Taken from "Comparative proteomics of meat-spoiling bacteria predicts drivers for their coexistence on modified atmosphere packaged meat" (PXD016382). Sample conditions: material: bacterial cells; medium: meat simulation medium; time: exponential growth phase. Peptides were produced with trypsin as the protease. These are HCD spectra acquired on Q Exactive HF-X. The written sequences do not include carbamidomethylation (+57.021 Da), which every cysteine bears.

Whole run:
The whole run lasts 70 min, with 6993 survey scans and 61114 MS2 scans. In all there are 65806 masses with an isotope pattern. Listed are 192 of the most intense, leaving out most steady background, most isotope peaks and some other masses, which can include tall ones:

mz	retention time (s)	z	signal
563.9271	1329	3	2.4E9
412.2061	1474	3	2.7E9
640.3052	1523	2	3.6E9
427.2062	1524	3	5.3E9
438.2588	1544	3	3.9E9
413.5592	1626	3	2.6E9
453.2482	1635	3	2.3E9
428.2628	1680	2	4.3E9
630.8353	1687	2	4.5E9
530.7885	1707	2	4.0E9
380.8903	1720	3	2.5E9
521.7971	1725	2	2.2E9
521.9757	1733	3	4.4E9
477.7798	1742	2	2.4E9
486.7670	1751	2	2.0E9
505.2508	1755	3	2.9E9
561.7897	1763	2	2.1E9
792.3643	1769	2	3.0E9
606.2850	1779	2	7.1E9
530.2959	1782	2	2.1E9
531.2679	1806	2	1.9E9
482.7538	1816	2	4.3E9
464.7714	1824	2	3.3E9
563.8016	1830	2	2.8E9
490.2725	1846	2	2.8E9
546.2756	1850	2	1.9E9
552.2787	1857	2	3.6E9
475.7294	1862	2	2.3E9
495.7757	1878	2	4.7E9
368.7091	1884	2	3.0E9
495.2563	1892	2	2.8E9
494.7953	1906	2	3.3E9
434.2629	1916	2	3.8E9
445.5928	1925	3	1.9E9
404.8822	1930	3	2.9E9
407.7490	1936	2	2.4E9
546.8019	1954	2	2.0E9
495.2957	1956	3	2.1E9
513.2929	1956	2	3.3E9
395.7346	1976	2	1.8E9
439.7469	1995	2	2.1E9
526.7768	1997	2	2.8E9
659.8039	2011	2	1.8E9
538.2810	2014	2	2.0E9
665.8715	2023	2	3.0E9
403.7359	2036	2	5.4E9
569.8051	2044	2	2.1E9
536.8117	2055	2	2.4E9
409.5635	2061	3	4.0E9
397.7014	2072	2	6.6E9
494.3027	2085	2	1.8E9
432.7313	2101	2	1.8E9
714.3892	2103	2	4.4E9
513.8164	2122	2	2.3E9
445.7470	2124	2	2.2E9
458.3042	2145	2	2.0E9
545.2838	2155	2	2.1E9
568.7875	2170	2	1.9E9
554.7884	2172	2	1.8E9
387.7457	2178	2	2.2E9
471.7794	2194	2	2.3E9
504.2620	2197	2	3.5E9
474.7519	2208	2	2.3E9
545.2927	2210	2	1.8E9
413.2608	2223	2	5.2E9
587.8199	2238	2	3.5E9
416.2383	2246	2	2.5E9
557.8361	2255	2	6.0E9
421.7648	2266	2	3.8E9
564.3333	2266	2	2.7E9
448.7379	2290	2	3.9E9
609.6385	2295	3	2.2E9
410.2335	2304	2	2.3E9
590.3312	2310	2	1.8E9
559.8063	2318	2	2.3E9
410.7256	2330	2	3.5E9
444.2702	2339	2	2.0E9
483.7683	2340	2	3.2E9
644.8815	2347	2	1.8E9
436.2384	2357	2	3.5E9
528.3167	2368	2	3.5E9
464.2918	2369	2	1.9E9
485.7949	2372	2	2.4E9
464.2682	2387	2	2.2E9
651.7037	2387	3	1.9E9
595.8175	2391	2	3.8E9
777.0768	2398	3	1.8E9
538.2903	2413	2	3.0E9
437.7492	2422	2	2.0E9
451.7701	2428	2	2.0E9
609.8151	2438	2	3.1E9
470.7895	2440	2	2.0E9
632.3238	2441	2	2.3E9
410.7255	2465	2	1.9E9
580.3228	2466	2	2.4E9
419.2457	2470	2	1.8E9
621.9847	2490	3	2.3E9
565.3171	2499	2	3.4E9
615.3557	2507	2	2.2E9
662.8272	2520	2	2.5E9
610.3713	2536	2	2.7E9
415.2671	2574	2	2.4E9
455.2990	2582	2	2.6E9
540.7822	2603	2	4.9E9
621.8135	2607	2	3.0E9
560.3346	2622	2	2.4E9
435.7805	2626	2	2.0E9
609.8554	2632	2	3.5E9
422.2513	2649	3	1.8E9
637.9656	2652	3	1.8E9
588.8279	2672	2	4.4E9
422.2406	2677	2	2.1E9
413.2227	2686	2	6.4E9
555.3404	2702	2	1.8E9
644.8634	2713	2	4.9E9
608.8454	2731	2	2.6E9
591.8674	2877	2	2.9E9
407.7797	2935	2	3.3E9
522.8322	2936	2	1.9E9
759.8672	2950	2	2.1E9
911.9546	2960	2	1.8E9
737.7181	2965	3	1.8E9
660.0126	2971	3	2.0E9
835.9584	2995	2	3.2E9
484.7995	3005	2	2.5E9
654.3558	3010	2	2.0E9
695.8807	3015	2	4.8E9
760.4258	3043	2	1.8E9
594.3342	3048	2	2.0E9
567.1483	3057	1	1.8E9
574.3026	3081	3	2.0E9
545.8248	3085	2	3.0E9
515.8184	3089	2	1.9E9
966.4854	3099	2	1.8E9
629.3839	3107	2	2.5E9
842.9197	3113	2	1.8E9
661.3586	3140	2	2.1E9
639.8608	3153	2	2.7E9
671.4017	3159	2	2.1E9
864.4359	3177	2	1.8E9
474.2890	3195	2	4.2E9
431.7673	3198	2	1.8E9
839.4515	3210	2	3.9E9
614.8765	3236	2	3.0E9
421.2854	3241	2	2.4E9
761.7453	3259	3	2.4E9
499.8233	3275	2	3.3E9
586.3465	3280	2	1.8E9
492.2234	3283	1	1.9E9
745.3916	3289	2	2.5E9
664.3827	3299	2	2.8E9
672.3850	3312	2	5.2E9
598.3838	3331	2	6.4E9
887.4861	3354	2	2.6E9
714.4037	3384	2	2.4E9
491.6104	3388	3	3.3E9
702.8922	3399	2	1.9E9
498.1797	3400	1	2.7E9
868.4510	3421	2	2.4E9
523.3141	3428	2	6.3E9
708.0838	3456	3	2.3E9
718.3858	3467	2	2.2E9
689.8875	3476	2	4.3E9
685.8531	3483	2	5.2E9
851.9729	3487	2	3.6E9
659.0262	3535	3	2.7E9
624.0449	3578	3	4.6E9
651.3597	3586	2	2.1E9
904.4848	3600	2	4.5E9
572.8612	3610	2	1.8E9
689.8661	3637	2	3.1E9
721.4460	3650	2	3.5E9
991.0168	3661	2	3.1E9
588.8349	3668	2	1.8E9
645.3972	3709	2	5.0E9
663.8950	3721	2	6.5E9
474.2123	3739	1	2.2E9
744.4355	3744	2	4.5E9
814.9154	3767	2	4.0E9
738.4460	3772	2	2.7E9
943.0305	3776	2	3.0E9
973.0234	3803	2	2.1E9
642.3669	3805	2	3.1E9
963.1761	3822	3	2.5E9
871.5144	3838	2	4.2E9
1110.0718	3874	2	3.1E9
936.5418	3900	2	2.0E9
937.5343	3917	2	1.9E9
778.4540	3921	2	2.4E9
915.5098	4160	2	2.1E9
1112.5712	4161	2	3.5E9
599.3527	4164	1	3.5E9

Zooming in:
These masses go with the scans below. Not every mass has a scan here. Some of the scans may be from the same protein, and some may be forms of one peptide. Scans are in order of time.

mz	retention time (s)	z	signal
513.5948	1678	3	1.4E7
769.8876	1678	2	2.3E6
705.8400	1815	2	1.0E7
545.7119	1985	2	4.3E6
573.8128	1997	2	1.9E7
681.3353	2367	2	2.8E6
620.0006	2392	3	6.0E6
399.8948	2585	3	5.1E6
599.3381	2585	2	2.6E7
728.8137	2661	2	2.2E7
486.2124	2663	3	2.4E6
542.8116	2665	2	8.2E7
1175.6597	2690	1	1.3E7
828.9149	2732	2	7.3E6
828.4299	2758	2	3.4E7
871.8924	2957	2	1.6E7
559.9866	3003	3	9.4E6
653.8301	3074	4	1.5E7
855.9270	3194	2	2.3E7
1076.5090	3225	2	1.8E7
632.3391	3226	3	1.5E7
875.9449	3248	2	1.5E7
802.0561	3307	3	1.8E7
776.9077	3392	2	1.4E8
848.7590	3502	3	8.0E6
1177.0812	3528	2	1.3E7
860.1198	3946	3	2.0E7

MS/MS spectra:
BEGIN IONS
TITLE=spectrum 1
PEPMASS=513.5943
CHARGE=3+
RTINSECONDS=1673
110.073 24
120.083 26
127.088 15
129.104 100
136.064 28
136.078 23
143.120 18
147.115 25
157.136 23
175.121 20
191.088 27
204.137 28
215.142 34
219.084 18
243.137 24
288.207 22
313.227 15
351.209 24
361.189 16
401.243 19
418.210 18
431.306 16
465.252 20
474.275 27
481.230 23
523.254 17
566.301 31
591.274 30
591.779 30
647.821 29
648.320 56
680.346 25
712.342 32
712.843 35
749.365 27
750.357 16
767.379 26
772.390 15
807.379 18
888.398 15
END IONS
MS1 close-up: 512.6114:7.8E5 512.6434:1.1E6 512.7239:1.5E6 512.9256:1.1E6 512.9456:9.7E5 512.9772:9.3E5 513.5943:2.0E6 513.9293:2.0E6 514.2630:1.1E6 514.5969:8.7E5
Peak identities: 147.12 [y1] | 204.14 [y2] | 351.21 [y3] | 465.25 [y4] | 566.30 [y5] | 680.35 [y6] | 767.38 [y7] | 313.23 [b3] | 772.39 [b7] | 129.10 [y1-H2O] | 749.37 [y7-H2O] | 750.36 [y7-NH3] | 120.08 [imm F]
Best candidate: KLATQDDSNTNFGK
Reliability: near certain

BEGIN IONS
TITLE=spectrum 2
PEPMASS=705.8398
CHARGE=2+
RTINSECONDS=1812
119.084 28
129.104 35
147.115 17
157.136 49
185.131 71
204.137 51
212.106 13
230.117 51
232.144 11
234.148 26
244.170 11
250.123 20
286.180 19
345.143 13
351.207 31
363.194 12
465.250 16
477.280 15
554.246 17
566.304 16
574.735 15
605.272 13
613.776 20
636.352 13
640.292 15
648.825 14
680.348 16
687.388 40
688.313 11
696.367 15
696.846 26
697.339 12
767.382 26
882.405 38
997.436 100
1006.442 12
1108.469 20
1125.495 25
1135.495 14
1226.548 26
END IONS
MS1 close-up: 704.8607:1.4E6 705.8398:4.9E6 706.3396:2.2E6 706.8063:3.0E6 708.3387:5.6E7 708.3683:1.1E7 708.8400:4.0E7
Against scan 1, the neutral mass is about 128.10 Da lighter. Shared peaks include scan 1's y1, y2, y3, y4, y5, y6 and y7. Shifted by that mass: scan 1's b3 to 185.13 (b2 here).
Peak identities: 147.12 [y1] | 204.14 [y2] | 351.21 [y3] | 465.25 [y4] | 566.30 [y5] | 680.35 [y6] | 767.38 [y7] | 882.41 [y8] | 997.44 [y9] | 1125.50 [y10] | 1226.55 [y11] | 613.78 [y11^2] | 185.13 [b2] | 286.18 [b3] | 129.10 [y1-H2O] | 1108.47 [y10-NH3] | 554.25 [y10-H2O^2] | 640.29 [y12-H2O^2] | 157.14 [a2] | 212.11 [int(TQ-H2O)] | 230.12 [int(TQ)] | 345.14 [int(TQD)]
Best candidate: LATQDDSNTNFGK
Reliability: near certain

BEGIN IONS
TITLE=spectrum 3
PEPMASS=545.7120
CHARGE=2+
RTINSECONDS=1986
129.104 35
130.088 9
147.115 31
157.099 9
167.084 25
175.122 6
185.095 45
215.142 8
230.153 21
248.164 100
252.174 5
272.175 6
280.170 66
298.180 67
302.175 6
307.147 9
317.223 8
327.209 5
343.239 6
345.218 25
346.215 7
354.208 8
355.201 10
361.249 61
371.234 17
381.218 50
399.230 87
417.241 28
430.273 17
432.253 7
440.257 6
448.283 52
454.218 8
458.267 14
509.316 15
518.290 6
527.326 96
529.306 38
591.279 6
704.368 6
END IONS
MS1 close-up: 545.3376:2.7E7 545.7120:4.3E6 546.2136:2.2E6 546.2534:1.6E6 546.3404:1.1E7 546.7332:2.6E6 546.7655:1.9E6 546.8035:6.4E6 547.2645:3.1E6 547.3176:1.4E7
Peak identities: 147.12 [y1] | 307.15 [y2] | 454.22 [y3] | 130.09 [y1-NH3]
Best candidate: M[Oxidation]N[Deamidated]DCVFCK
Reliability: long shot

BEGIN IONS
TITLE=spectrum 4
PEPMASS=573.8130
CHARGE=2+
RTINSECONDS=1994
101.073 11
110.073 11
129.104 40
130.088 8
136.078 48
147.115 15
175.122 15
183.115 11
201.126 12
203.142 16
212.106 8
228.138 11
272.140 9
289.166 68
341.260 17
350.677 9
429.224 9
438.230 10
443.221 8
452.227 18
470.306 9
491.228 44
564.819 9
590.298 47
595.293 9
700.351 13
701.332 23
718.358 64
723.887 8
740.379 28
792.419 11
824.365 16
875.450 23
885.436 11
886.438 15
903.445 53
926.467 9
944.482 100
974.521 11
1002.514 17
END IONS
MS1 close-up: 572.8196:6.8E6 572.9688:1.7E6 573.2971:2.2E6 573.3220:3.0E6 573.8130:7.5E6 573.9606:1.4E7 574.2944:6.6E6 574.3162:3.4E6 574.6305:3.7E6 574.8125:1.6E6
Peak identities: 203.14 [y2] | 341.26 [b3] | 470.31 [b4] | 944.48 [b9] | 926.47 [b9-H2O]
Best candidate: KVIETNGSDLA
Reliability: very likely

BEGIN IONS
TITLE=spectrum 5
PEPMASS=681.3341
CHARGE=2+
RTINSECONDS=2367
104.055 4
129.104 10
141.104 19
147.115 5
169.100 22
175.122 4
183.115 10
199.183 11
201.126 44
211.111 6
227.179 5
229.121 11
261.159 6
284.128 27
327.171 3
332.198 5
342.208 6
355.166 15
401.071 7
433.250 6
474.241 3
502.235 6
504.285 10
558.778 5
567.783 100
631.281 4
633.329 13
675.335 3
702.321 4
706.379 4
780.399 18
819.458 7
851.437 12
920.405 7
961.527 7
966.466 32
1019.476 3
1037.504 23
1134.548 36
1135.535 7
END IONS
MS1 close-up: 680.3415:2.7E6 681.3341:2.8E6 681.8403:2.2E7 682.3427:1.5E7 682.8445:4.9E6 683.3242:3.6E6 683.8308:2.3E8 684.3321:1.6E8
Peak identities: 175.12 [y1] | 675.34 [y5] | 558.78 [y9^2] | 104.06 [imm M]
Best candidate: MNEAQLEIEER
Reliability: very likely

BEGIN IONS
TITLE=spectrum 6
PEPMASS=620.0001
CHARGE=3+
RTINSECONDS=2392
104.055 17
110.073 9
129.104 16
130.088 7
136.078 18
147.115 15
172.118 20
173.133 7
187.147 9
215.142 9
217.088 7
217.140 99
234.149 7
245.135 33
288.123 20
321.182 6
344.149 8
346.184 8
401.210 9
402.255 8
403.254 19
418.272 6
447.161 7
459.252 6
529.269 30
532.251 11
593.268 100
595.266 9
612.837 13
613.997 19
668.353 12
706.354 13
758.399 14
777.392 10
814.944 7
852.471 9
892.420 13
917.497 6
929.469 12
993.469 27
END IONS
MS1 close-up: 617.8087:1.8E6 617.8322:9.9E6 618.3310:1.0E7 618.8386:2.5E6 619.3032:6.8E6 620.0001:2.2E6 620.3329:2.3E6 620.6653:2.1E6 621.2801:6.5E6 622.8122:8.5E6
Peak identities: 147.12 [y1] | 234.15 [y2] | 321.18 [y3] | 917.50 [y8] | 459.25 [y8^2] | 612.84 [y11^2] | 758.40 [y13^2] | 814.94 [y14^2] | 129.10 [y1-H2O] | 130.09 [y1-NH3] | 668.35 [y12-NH3^2] | 614.00 [precursor-H2O^3] | 110.07 [imm H] | 136.08 [imm Y]
Best candidate: QTIYQGLHHQFLASSK
Reliability: very likely
Looks chimeric with: MLTDAIPSM[Oxidation]DK (2+, m/z 619.30): 245.14 [b2] | 346.18 [b3] | 532.25 [b5] | 593.27 [y5] | 706.35 [y6] | 777.39 [y7] | 892.42 [y8] | 993.47 [y9]

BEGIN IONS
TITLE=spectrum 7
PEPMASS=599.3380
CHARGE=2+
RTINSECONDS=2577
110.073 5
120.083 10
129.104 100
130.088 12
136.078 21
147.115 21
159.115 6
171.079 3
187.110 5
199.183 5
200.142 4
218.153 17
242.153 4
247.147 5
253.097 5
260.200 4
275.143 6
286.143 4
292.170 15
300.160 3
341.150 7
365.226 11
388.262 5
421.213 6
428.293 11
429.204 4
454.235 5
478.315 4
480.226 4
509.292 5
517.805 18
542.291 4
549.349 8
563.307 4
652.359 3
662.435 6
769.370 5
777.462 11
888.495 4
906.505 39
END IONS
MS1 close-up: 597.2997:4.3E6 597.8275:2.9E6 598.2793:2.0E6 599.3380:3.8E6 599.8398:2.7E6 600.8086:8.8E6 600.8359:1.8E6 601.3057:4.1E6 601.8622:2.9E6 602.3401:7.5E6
Peak identities: 147.12 [y1] | 218.15 [y2] | 365.23 [y3] | 478.32 [y4] | 549.35 [y5] | 662.44 [y6] | 777.46 [y7] | 906.51 [y8] | 517.81 [y9^2] | 292.17 [b2] | 421.21 [b3] | 129.10 [y1-H2O] | 130.09 [y1-NH3] | 200.14 [y2-H2O] | 888.50 [y8-H2O] | 509.29 [y9-NH3^2] | 275.14 [b2-NH3] | 300.16 [int(DIA)] | 429.20 [int(EDIA)] | 120.08 [imm F] | 136.08 [imm Y]
Best candidate: YKEDIALFAK
Reliability: near certain

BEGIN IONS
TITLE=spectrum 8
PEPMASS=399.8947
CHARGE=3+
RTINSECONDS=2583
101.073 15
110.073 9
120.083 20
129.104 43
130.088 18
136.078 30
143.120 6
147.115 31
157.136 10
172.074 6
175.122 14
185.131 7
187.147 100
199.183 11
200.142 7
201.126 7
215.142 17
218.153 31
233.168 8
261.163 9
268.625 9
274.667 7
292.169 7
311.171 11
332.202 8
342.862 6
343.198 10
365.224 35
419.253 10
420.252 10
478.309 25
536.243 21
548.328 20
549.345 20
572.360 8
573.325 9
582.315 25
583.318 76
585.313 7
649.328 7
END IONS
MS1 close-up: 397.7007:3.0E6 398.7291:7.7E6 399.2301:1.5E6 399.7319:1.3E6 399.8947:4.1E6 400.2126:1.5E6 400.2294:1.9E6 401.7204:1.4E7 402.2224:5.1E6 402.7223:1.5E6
The same neutral mass as scan 7, at another charge and at about the same time. Recurring here: scan 7's b2, y1, y2, y3, y4 and y5.
Peak identities: 147.12 [y1] | 218.15 [y2] | 365.22 [y3] | 478.31 [y4] | 549.35 [y5] | 292.17 [b2] | 536.24 [b4] | 268.63 [b4^2] | 649.33 [b5] | 129.10 [y1-H2O] | 130.09 [y1-NH3] | 200.14 [y2-H2O] | 201.13 [y2-NH3] | 332.20 [int(ALF)] | 120.08 [imm F] | 136.08 [imm Y]
Best candidate: YKEDIALFAK
Reliability: near certain

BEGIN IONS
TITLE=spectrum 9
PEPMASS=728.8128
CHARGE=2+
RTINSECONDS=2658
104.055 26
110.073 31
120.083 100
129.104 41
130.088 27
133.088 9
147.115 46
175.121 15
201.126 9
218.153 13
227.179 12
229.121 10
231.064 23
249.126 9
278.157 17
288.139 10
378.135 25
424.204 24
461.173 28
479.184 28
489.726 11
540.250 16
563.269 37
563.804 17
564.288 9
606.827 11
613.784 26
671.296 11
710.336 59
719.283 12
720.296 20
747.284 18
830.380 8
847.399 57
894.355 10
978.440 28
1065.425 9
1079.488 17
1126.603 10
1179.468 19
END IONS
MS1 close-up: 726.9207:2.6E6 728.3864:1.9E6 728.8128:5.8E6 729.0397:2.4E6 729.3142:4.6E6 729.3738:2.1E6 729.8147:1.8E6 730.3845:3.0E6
Peak identities: 147.12 [y1] | 278.16 [y2] | 563.27 [y5] | 710.34 [y6] | 847.40 [y7] | 424.20 [y7^2] | 978.44 [y8] | 489.73 [y8^2] | 1079.49 [y9] | 540.25 [y9^2] | 613.78 [y10^2] | 671.30 [y11^2] | 231.06 [b2] | 378.14 [b3] | 479.18 [b4] | 747.28 [b6] | 894.36 [b7] | 1065.43 [b9] | 1179.47 [b10] | 129.10 [y1-H2O] | 130.09 [y1-NH3] | 830.38 [y7-NH3] | 461.17 [b4-H2O] | 720.30 [precursor-NH3^2] | 249.13 [int(FT)] | 104.06 [imm M] | 110.07 [imm H] | 120.08 [imm F]
Best candidate: DDFTMHFGNNMK
Reliability: near certain

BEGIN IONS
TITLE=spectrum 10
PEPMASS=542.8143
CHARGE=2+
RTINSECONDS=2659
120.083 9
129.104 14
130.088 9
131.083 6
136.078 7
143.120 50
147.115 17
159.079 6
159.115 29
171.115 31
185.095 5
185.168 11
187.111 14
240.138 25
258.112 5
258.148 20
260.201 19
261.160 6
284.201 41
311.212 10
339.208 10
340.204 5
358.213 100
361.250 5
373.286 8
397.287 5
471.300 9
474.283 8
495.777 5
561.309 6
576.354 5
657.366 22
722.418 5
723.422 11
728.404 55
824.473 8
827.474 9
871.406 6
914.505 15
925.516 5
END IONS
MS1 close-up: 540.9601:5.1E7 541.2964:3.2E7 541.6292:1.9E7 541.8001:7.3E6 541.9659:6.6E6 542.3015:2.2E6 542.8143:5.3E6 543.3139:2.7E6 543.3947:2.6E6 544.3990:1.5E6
Peak identities: 147.12 [y1] | 261.16 [y3] | 358.21 [y4] | 471.30 [y5] | 657.37 [y7] | 728.40 [y8] | 827.47 [y9] | 914.51 [y10] | 171.12 [b2] | 258.15 [b3] | 129.10 [y1-H2O] | 130.09 [y1-NH3] | 187.11 [y2-NH3] | 340.20 [y4-H2O] | 240.14 [b3-H2O] | 339.21 [b4-H2O] | 143.12 [a2] | 258.11 [int(ADA)]
Best candidate: GLSVADALPGGK
Reliability: near certain

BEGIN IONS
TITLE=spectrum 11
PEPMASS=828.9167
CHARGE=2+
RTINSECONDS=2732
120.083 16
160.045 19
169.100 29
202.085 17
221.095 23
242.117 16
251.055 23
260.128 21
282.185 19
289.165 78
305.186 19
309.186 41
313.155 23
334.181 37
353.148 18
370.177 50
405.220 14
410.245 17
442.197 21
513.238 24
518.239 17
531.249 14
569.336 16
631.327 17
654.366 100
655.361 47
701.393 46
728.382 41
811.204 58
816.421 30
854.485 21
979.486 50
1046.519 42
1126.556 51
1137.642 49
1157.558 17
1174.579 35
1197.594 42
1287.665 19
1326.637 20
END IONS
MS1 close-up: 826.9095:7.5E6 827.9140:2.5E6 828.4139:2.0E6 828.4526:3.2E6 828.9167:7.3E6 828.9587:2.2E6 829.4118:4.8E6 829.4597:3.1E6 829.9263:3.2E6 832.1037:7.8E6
Peak identities: 289.17 [y2] | 518.24 [y4] | 631.33 [y5] | 1046.52 [y9] | 1174.58 [y10] | 1287.67 [y11] | 728.38 [y13^2] | 202.09 [b2] | 370.18 [b4] | 1157.56 [y10-NH3] | 353.15 [b4-NH3] | 282.19 [int(PAI)] | 410.25 [int(PAIQ)]
Best candidate: SNPAIQGMNIINN[Deamidated]NR
Reliability: very likely

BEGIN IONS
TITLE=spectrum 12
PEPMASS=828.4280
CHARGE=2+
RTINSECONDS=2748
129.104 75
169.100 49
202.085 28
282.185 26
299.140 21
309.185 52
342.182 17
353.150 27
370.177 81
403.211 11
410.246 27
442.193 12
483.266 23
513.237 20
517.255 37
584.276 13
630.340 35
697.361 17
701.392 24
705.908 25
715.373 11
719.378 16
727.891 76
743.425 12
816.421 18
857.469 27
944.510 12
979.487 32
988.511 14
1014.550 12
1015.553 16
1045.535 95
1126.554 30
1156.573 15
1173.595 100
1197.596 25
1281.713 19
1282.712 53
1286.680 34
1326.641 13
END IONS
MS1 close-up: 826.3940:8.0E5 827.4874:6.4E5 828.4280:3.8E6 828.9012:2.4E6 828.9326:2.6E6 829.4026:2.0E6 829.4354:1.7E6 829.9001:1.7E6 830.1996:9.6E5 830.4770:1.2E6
Compared with scan 11, the neutral mass is about 0.98 Da lighter. The peaks in common include scan 11's b2 and b4. Moved by the same mass: scan 11's y4 to 517.26, y5 to 630.34, y9 to 1045.54, y10 to 1173.60, y11 to 1286.68.
Peak identities: 403.21 [y3] | 517.26 [y4] | 630.34 [y5] | 743.43 [y6] | 857.47 [y7] | 988.51 [y8] | 1045.54 [y9] | 1173.60 [y10] | 1286.68 [y11] | 727.89 [y13^2] | 202.09 [b2] | 299.14 [b3] | 370.18 [b4] | 483.27 [b5] | 1156.57 [y10-NH3] | 719.38 [y13-NH3^2] | 353.15 [b4-NH3] | 342.18 [a4] | 169.10 [int(PA)] | 282.19 [int(PAI)] | 410.25 [int(PAIQ)]
Best candidate: SNPAIQGMNIINNNR
Reliability: near certain
Looks chimeric with: TGTAEAFYDGPLEASK (2+, m/z 828.90): 701.39 [y7] | 816.42 [y8] | 979.49 [y9] | 1126.55 [y10] | 1197.60 [y11] | 1326.64 [y12]

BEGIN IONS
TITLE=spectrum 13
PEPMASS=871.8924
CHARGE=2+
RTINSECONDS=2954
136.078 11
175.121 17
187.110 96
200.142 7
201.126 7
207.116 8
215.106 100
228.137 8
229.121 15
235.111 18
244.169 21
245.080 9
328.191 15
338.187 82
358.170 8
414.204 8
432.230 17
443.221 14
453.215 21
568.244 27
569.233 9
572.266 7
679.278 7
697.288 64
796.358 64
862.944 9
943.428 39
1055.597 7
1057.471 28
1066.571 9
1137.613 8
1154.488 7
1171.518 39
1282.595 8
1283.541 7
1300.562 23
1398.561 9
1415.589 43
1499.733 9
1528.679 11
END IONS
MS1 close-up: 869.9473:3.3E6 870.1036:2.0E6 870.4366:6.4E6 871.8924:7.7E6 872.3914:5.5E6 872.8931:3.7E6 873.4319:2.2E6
Peak identities: 175.12 [y1] | 338.19 [y2] | 453.22 [y3] | 568.24 [y4] | 697.29 [y5] | 796.36 [y6] | 943.43 [y7] | 1057.47 [y8] | 1171.52 [y9] | 1300.56 [y10] | 1415.59 [y11] | 1528.68 [y12] | 215.11 [b2] | 328.19 [b3] | 443.22 [b4] | 572.27 [b5] | 679.28 [y5-H2O] | 1154.49 [y9-NH3] | 1283.54 [y10-NH3] | 1398.56 [y11-NH3] | 187.11 [a2] | 201.13 [int(LD-CO)] | 229.12 [int(LD)] | 245.08 [int(DE)] | 136.08 [imm Y]
Best candidate: DVLDENNFVEDDYR
Reliability: near certain

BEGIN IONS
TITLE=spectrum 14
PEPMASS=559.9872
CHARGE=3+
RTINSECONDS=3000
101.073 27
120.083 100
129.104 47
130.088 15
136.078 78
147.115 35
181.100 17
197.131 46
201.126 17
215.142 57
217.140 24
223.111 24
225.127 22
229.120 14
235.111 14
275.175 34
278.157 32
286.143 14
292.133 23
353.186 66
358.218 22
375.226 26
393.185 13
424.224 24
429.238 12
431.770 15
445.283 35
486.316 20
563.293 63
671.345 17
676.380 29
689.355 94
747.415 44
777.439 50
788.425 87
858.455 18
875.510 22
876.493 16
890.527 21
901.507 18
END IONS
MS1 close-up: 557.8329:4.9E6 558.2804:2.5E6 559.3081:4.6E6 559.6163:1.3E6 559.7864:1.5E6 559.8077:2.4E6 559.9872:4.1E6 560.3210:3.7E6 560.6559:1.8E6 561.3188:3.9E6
Peak identities: 147.12 [y1] | 275.18 [y3] | 445.28 [y5] | 689.36 [y7] | 788.43 [y8] | 901.51 [y9] | 292.13 [b2] | 777.44 [b6] | 890.53 [b7] | 129.10 [y1-H2O] | 130.09 [y1-NH3] | 201.13 [y2-NH3] | 671.35 [y7-H2O] | 229.12 [int(VE)] | 286.14 [int(N[Deamidated]GL)] | 358.22 [int(PLF)] | 486.32 [int(KPLF)] | 101.07 [imm Q] | 120.08 [imm F] | 136.08 [imm Y]
Best candidate: YQKPLFIVEN[Deamidated]GLGAK
Reliability: near certain

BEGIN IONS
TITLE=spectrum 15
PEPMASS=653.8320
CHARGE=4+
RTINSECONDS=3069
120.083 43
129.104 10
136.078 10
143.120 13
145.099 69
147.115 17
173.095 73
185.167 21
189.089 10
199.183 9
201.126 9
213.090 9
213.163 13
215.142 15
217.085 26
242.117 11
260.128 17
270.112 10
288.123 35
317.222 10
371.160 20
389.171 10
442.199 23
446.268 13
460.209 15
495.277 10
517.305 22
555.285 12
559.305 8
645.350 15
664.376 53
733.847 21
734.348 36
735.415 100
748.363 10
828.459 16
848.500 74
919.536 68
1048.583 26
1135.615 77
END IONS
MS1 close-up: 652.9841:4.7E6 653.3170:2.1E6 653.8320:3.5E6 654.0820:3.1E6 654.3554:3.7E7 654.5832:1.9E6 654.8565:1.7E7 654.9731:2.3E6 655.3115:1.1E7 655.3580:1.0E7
Peak identities: 147.12 [y1] | 495.28 [y4] | 213.16 [b2] | 185.17 [a2] | 120.08 [imm F] | 136.08 [imm Y]
Best candidate: IVASPDFNFELDESKYVYPNHK
Reliability: toss-up

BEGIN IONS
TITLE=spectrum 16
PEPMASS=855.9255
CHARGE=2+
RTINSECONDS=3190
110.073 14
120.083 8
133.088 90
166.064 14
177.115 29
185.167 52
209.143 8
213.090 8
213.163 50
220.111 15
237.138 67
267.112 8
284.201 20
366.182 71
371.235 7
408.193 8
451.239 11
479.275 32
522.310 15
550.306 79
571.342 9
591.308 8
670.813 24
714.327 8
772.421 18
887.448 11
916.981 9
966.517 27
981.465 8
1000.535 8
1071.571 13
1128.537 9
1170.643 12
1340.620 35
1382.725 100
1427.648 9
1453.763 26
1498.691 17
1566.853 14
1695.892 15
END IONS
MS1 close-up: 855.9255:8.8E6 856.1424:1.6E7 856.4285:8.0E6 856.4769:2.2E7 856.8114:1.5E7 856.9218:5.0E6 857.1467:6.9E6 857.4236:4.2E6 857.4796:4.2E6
Peak identities: 591.31 [y5] | 981.47 [y8] | 1128.54 [y9] | 1340.62 [y11] | 670.81 [y11^2] | 1427.65 [y12] | 714.33 [y12^2] | 1498.69 [y13] | 213.16 [b2] | 284.20 [b3] | 371.24 [b4] | 185.17 [a2] | 120.08 [imm F]
Best candidate: IVASPDFNFELDESK
Reliability: very likely

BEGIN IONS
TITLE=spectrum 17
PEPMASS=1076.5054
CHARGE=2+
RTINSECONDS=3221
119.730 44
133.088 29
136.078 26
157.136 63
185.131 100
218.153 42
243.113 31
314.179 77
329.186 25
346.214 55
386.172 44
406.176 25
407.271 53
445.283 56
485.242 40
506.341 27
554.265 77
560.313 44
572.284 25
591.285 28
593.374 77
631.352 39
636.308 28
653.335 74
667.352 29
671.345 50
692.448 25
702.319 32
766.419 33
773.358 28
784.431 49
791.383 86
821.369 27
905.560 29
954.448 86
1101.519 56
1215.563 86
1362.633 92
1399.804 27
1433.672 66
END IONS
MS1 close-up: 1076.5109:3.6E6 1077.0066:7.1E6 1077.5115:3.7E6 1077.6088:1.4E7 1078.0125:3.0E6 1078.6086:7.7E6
Peak identities: 218.15 [y2] | 346.21 [y3] | 445.28 [y4] | 560.31 [y5] | 631.35 [y6] | 791.38 [y7] | 954.45 [y8] | 1101.52 [y9] | 1215.56 [y10] | 1362.63 [y11] | 1433.67 [y12] | 185.13 [b2] | 314.18 [b3] | 591.29 [b5] | 329.19 [y3-NH3] | 702.32 [b6-NH3] | 773.36 [b7-NH3] | 157.14 [a2] | 243.11 [int(NQ)] | 406.18 [int(YNQ)] | 136.08 [imm Y]
Best candidate: ALEYNQAFNFYCADVQAK
Reliability: near certain

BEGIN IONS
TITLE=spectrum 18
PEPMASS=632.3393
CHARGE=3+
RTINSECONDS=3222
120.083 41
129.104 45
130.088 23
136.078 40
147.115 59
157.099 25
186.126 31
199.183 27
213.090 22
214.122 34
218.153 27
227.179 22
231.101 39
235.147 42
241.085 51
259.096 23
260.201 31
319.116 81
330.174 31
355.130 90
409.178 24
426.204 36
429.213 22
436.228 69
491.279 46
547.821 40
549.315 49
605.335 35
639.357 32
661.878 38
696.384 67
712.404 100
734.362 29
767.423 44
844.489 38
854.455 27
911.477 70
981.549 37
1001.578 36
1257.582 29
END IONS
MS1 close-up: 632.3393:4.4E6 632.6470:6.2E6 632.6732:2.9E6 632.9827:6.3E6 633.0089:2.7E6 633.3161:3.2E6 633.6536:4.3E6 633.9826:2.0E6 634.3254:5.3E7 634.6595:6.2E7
Peak identities: 147.12 [y1] | 260.20 [y2] | 844.49 [y8] | 981.55 [y9] | 491.28 [y9^2] | 547.82 [y10^2] | 605.34 [y11^2] | 661.88 [y12^2] | 712.40 [y13^2] | 259.10 [b2] | 129.10 [y1-H2O] | 130.09 [y1-NH3] | 241.09 [b2-H2O] | 355.13 [b3-H2O] | 231.10 [a2] | 330.17 [int(TLD)]
Best candidate: EENVTLDIHDGDLALLK
Reliability: near certain

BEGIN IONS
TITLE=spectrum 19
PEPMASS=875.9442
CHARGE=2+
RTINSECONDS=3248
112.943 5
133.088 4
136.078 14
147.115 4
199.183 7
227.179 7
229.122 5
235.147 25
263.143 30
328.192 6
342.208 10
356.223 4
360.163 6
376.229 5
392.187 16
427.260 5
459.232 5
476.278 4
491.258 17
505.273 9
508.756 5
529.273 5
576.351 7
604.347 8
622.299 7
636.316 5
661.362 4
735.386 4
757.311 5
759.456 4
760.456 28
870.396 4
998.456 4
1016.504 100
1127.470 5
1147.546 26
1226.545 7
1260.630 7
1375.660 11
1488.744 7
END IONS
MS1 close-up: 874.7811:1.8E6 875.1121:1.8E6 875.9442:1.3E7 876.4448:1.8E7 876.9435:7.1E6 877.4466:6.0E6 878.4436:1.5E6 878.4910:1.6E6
Peak identities: 147.12 [y1] | 476.28 [y4] | 661.36 [y6] | 1016.50 [y9] | 508.76 [y9^2] | 1147.55 [y10] | 1260.63 [y11] | 1375.66 [y12] | 1488.74 [y13] | 263.14 [b2] | 376.23 [b3] | 491.26 [b4] | 604.35 [b5] | 735.39 [b6] | 235.15 [a2] | 576.35 [a5] | 229.12 [int(LD)] | 342.21 [int(LDL)] | 360.16 [int(DLM)] | 392.19 [int(YLD)] | 505.27 [int(YLDL)] | 136.08 [imm Y]
Best candidate: VYLDLMPEENASEIK
Reliability: near certain
Looks chimeric with: LIEAVVETDEDLMM[Oxidation]K (2+, m/z 876.44): 227.18 [b2] | 356.22 [b3] | 427.26 [b4] | 1127.47 [y9] | 1226.55 [y10]

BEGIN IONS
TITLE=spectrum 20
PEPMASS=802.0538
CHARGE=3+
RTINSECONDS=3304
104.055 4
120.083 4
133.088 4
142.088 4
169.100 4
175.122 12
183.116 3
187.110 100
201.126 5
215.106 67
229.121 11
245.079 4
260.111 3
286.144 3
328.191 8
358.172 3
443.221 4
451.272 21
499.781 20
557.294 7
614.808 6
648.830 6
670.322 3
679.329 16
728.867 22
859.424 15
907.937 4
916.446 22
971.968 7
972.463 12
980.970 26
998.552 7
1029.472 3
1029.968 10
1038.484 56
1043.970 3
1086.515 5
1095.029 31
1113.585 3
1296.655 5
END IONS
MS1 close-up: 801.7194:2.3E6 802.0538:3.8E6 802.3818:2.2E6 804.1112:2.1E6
Peak identities: 175.12 [y1] | 451.27 [y3] | 998.55 [y7] | 499.78 [y7^2] | 1113.59 [y8] | 557.29 [y8^2] | 614.81 [y9^2] | 679.33 [y10^2] | 728.87 [y11^2] | 859.42 [y13^2] | 916.45 [y14^2] | 980.97 [y15^2] | 1038.48 [y16^2] | 1095.03 [y17^2] | 215.11 [b2] | 328.19 [b3] | 443.22 [b4] | 670.32 [y10-H2O^2] | 907.94 [y14-NH3^2] | 971.97 [y15-H2O^2] | 972.46 [y15-NH3^2] | 1029.97 [y16-NH3^2] | 1086.52 [y17-NH3^2] | 1029.47 [b9-NH3] | 187.11 [a2] | 201.13 [int(LD-CO)] | 229.12 [int(LD)] | 245.08 [int(DE)] | 120.08 [imm F]
Best candidate: DVLDENNFVEDDYRIDYLR picked at isotope +1
Reliability: near certain

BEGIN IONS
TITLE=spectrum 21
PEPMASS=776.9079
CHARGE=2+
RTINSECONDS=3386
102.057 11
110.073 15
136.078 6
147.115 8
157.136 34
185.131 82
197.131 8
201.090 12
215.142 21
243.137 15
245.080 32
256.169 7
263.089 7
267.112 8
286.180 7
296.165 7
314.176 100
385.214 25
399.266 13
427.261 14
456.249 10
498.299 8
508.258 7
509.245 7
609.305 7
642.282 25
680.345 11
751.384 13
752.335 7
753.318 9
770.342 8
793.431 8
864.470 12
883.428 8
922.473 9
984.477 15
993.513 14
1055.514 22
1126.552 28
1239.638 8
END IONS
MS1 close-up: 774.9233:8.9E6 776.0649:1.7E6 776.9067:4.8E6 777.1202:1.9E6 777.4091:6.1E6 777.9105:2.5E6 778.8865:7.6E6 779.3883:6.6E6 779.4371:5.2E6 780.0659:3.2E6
Peak identities: 263.09 [y2] | 642.28 [y5] | 770.34 [y6] | 883.43 [y7] | 984.48 [y8] | 1055.51 [y9] | 1126.55 [y10] | 1239.64 [y11] | 185.13 [b2] | 314.18 [b3] | 427.26 [b4] | 498.30 [b5] | 245.08 [y2-H2O] | 752.34 [y6-H2O] | 753.32 [y6-NH3] | 296.17 [b3-H2O] | 157.14 [a2] | 286.18 [a3] | 399.27 [a4] | 197.13 [int(TI-H2O)] | 201.09 [int(AE)] | 215.14 [int(TI)] | 243.14 [int(EI)] | 256.17 [int(IAA)] | 267.11 [int(HE)] | 385.21 [int(AEIA)] | 508.26 [int(IQHE)] | 509.25 [int(HELE)] | 102.06 [imm E] | 110.07 [imm H]
Best candidate: LAEIAATIQHELED
Reliability: near certain

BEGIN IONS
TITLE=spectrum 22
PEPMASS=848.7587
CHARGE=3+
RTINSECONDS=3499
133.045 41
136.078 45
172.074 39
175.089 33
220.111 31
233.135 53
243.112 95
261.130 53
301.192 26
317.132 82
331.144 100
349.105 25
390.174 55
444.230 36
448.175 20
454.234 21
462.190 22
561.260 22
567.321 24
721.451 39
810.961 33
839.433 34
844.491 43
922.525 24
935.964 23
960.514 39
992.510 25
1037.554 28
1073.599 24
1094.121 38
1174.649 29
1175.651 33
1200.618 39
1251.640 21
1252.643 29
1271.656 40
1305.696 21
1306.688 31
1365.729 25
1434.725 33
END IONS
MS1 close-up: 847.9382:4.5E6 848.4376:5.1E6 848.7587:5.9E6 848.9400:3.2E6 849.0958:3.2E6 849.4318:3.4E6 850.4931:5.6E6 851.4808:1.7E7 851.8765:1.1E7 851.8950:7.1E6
Peak identities: 721.45 [y6] | 922.53 [y8] | 1037.55 [y9] | 1200.62 [y10] | 1271.66 [y11] | 1434.73 [y12] | 935.96 [y16^2] | 992.51 [y17^2] | 317.13 [b3] | 448.18 [b4] | 561.26 [b5] | 349.11 [int(GCM)] | 462.19 [int(GCMI)] | 133.05 [imm C(cam)] | 136.08 [imm Y]
Best candidate: VGCMIIYATTYAYDSNPINHLK
Reliability: very likely
Looks chimeric with: M[Oxidation]LEMTIEELDLSVR (2+, m/z 847.93): 261.13 [b2] | 390.17 [b3] | 960.51 [y8] | 1073.60 [y9] | 1174.65 [y10] | 1305.70 [y11]

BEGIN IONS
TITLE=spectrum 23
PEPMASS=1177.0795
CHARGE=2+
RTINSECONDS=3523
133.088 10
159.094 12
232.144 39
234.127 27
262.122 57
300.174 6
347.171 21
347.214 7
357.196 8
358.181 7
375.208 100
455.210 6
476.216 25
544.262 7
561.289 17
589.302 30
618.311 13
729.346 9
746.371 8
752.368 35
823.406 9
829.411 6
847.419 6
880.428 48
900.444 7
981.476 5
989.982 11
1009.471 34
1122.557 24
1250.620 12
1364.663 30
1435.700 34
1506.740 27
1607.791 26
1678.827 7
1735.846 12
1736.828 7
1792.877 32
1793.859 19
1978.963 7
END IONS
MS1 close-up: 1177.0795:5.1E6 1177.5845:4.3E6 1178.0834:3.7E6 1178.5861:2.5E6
Peak identities: 232.14 [y2] | 347.17 [y3] | 476.22 [y4] | 589.30 [y5] | 752.37 [y6] | 823.41 [y7] | 880.43 [y8] | 1009.47 [y9] | 1122.56 [y10] | 1250.62 [y11] | 1364.66 [y12] | 1435.70 [y13] | 1506.74 [y14] | 1607.79 [y15] | 1678.83 [y16] | 1735.85 [y17] | 1792.88 [y18] | 1978.96 [y19] | 989.98 [y19^2] | 262.12 [b2] | 375.21 [b3] | 561.29 [b4] | 618.31 [b5] | 746.37 [b7] | 847.42 [b8] | 357.20 [b3-H2O] | 358.18 [b3-NH3] | 544.26 [b4-NH3] | 729.35 [b7-NH3] | 829.41 [b8-H2O] | 900.44 [b9-H2O] | 234.13 [a2] | 347.21 [a3] | 300.17 [int(LW)] | 159.09 [imm W]
Best candidate: NFLWGGATAANQLEGAYLEDGR
Reliability: near certain

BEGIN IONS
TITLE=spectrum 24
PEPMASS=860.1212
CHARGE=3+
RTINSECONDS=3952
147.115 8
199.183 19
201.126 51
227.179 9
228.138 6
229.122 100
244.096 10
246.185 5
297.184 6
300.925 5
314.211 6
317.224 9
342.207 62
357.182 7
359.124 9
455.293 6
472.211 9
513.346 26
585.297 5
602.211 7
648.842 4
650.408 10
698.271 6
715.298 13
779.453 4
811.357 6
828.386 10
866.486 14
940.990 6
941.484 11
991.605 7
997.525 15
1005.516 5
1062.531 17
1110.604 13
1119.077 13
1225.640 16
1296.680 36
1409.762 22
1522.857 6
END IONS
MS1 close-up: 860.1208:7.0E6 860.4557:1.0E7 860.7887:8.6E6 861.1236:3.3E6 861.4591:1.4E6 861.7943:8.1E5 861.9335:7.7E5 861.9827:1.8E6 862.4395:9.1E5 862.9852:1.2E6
Peak identities: 147.12 [y1] | 246.19 [y2] | 317.22 [y3] | 513.35 [y5] | 650.41 [y6] | 779.45 [y7] | 866.49 [y8] | 997.53 [y9] | 1110.60 [y10] | 1225.64 [y11] | 1296.68 [y12] | 648.84 [y12^2] | 1409.76 [y13] | 1522.86 [y14] | 940.99 [y17^2] | 1005.52 [y18^2] | 1062.53 [y19^2] | 1119.08 [y20^2] | 229.12 [b2] | 342.21 [b3] | 455.29 [b4] | 201.13 [a2] | 314.21 [a3] | 199.18 [int(LI-CO)] | 227.18 [int(LI)] | 228.14 [int(IN)] | 244.10 [int(NE)] | 357.18 [int(INE)] | 359.12 [int(NED)] | 472.21 [int(INED)] | 941.48 [y17^2 13C]
Best candidate: DLIINEDDQLIADLMSEHPVAVK
Reliability: near certain

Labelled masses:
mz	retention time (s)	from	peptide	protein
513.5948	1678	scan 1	KLATQDDSNTNFGK	mgtE
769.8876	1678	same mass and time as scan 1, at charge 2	KLATQDDSNTNFGK	mgtE
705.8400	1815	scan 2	LATQDDSNTNFGK	mgtE
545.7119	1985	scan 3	M[Oxidation]N[Deamidated]DCVFCK (only a guess)	HIT family protein (A0AAW8RDK6), if the peptide is right
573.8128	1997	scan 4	KVIETNGSDLA	6-phospho-beta-glucosidase (A0A2R7ZZ76)
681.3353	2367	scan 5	MNEAQLEIEER	mgtE
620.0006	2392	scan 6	QTIYQGLHHQFLASSK	6-phospho-beta-glucosidase (A0A2R7ZZ76)
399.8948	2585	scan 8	YKEDIALFAK	6-phospho-beta-glucosidase (A0A2R7ZZ76)
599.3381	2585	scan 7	YKEDIALFAK	6-phospho-beta-glucosidase (A0A2R7ZZ76)
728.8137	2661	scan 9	DDFTMHFGNNMK	HIT family protein (A0AAW8RDK6)
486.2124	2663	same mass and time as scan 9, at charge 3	DDFTMHFGNNMK	HIT family protein (A0AAW8RDK6)
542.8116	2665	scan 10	GLSVADALPGGK	6-phospho-beta-glucosidase (A0A2R7ZZ76)
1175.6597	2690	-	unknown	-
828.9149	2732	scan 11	SNPAIQGMNIINN[Deamidated]NR	HIT family protein (A0AAW8RDK6)
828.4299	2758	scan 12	SNPAIQGMNIINNNR	HIT family protein (A0AAW8RDK6)
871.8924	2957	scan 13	DVLDENNFVEDDYR	6-phospho-beta-glucosidase (A0A2R7ZZ76)
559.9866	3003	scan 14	YQKPLFIVEN[Deamidated]GLGAK	6-phospho-beta-glucosidase (A0A2R7ZZ76)
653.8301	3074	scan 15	IVASPDFNFELDESKYVYPNHK (uncertain)	6-phospho-beta-glucosidase (A0A2R7ZZ76), if the peptide is right
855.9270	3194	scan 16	IVASPDFNFELDESK	6-phospho-beta-glucosidase (A0A2R7ZZ76)
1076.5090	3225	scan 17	ALEYNQAFNFYCADVQAK	6-phospho-beta-glucosidase (A0A2R7ZZ76)
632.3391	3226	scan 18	EENVTLDIHDGDLALLK	6-phospho-beta-glucosidase (A0A2R7ZZ76)
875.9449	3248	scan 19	VYLDLMPEENASEIK	mgtE
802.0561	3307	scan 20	DVLDENNFVEDDYRIDYLR picked at isotope +1	6-phospho-beta-glucosidase (A0A2R7ZZ76)
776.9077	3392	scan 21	LAEIAATIQHELED	HIT family protein (A0AAW8RDK6)
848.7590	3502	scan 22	VGCMIIYATTYAYDSNPINHLK	6-phospho-beta-glucosidase (A0A2R7ZZ76)
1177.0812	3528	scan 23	NFLWGGATAANQLEGAYLEDGR	6-phospho-beta-glucosidase (A0A2R7ZZ76)
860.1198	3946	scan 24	DLIINEDDQLIADLMSEHPVAVK	mgtE

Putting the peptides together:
- Scans 1, 2, 5, 19 and 24: 5 peptides of Magnesium transporter MgtE (mgtE, A0AAW8RGW6). These scans cover residues 1-11, 115-129, 193-215 and 343-356 of its 456 residues.
- Scans 4, 6, 7, 8, 10, 13, 14, 16, 17, 18, 20, 22 and 23: 12 peptides of 6-phospho-beta-glucosidase (CKN69_08430, A0A2R7ZZ76). These scans cover residues 11-44, 49-63, 78-87, 209-224, 238-277, 290-306, 371-404 and 471-481 of its 481 residues. Scan 15 may belong here too.
- Scans 9, 11, 12 and 21: 3 peptides of HIT family protein (MX635_07325, A0AAW8RDK6). These scans cover residues 75-89, 111-122 and 129-142 of its 142 residues. Scan 3 may belong here too.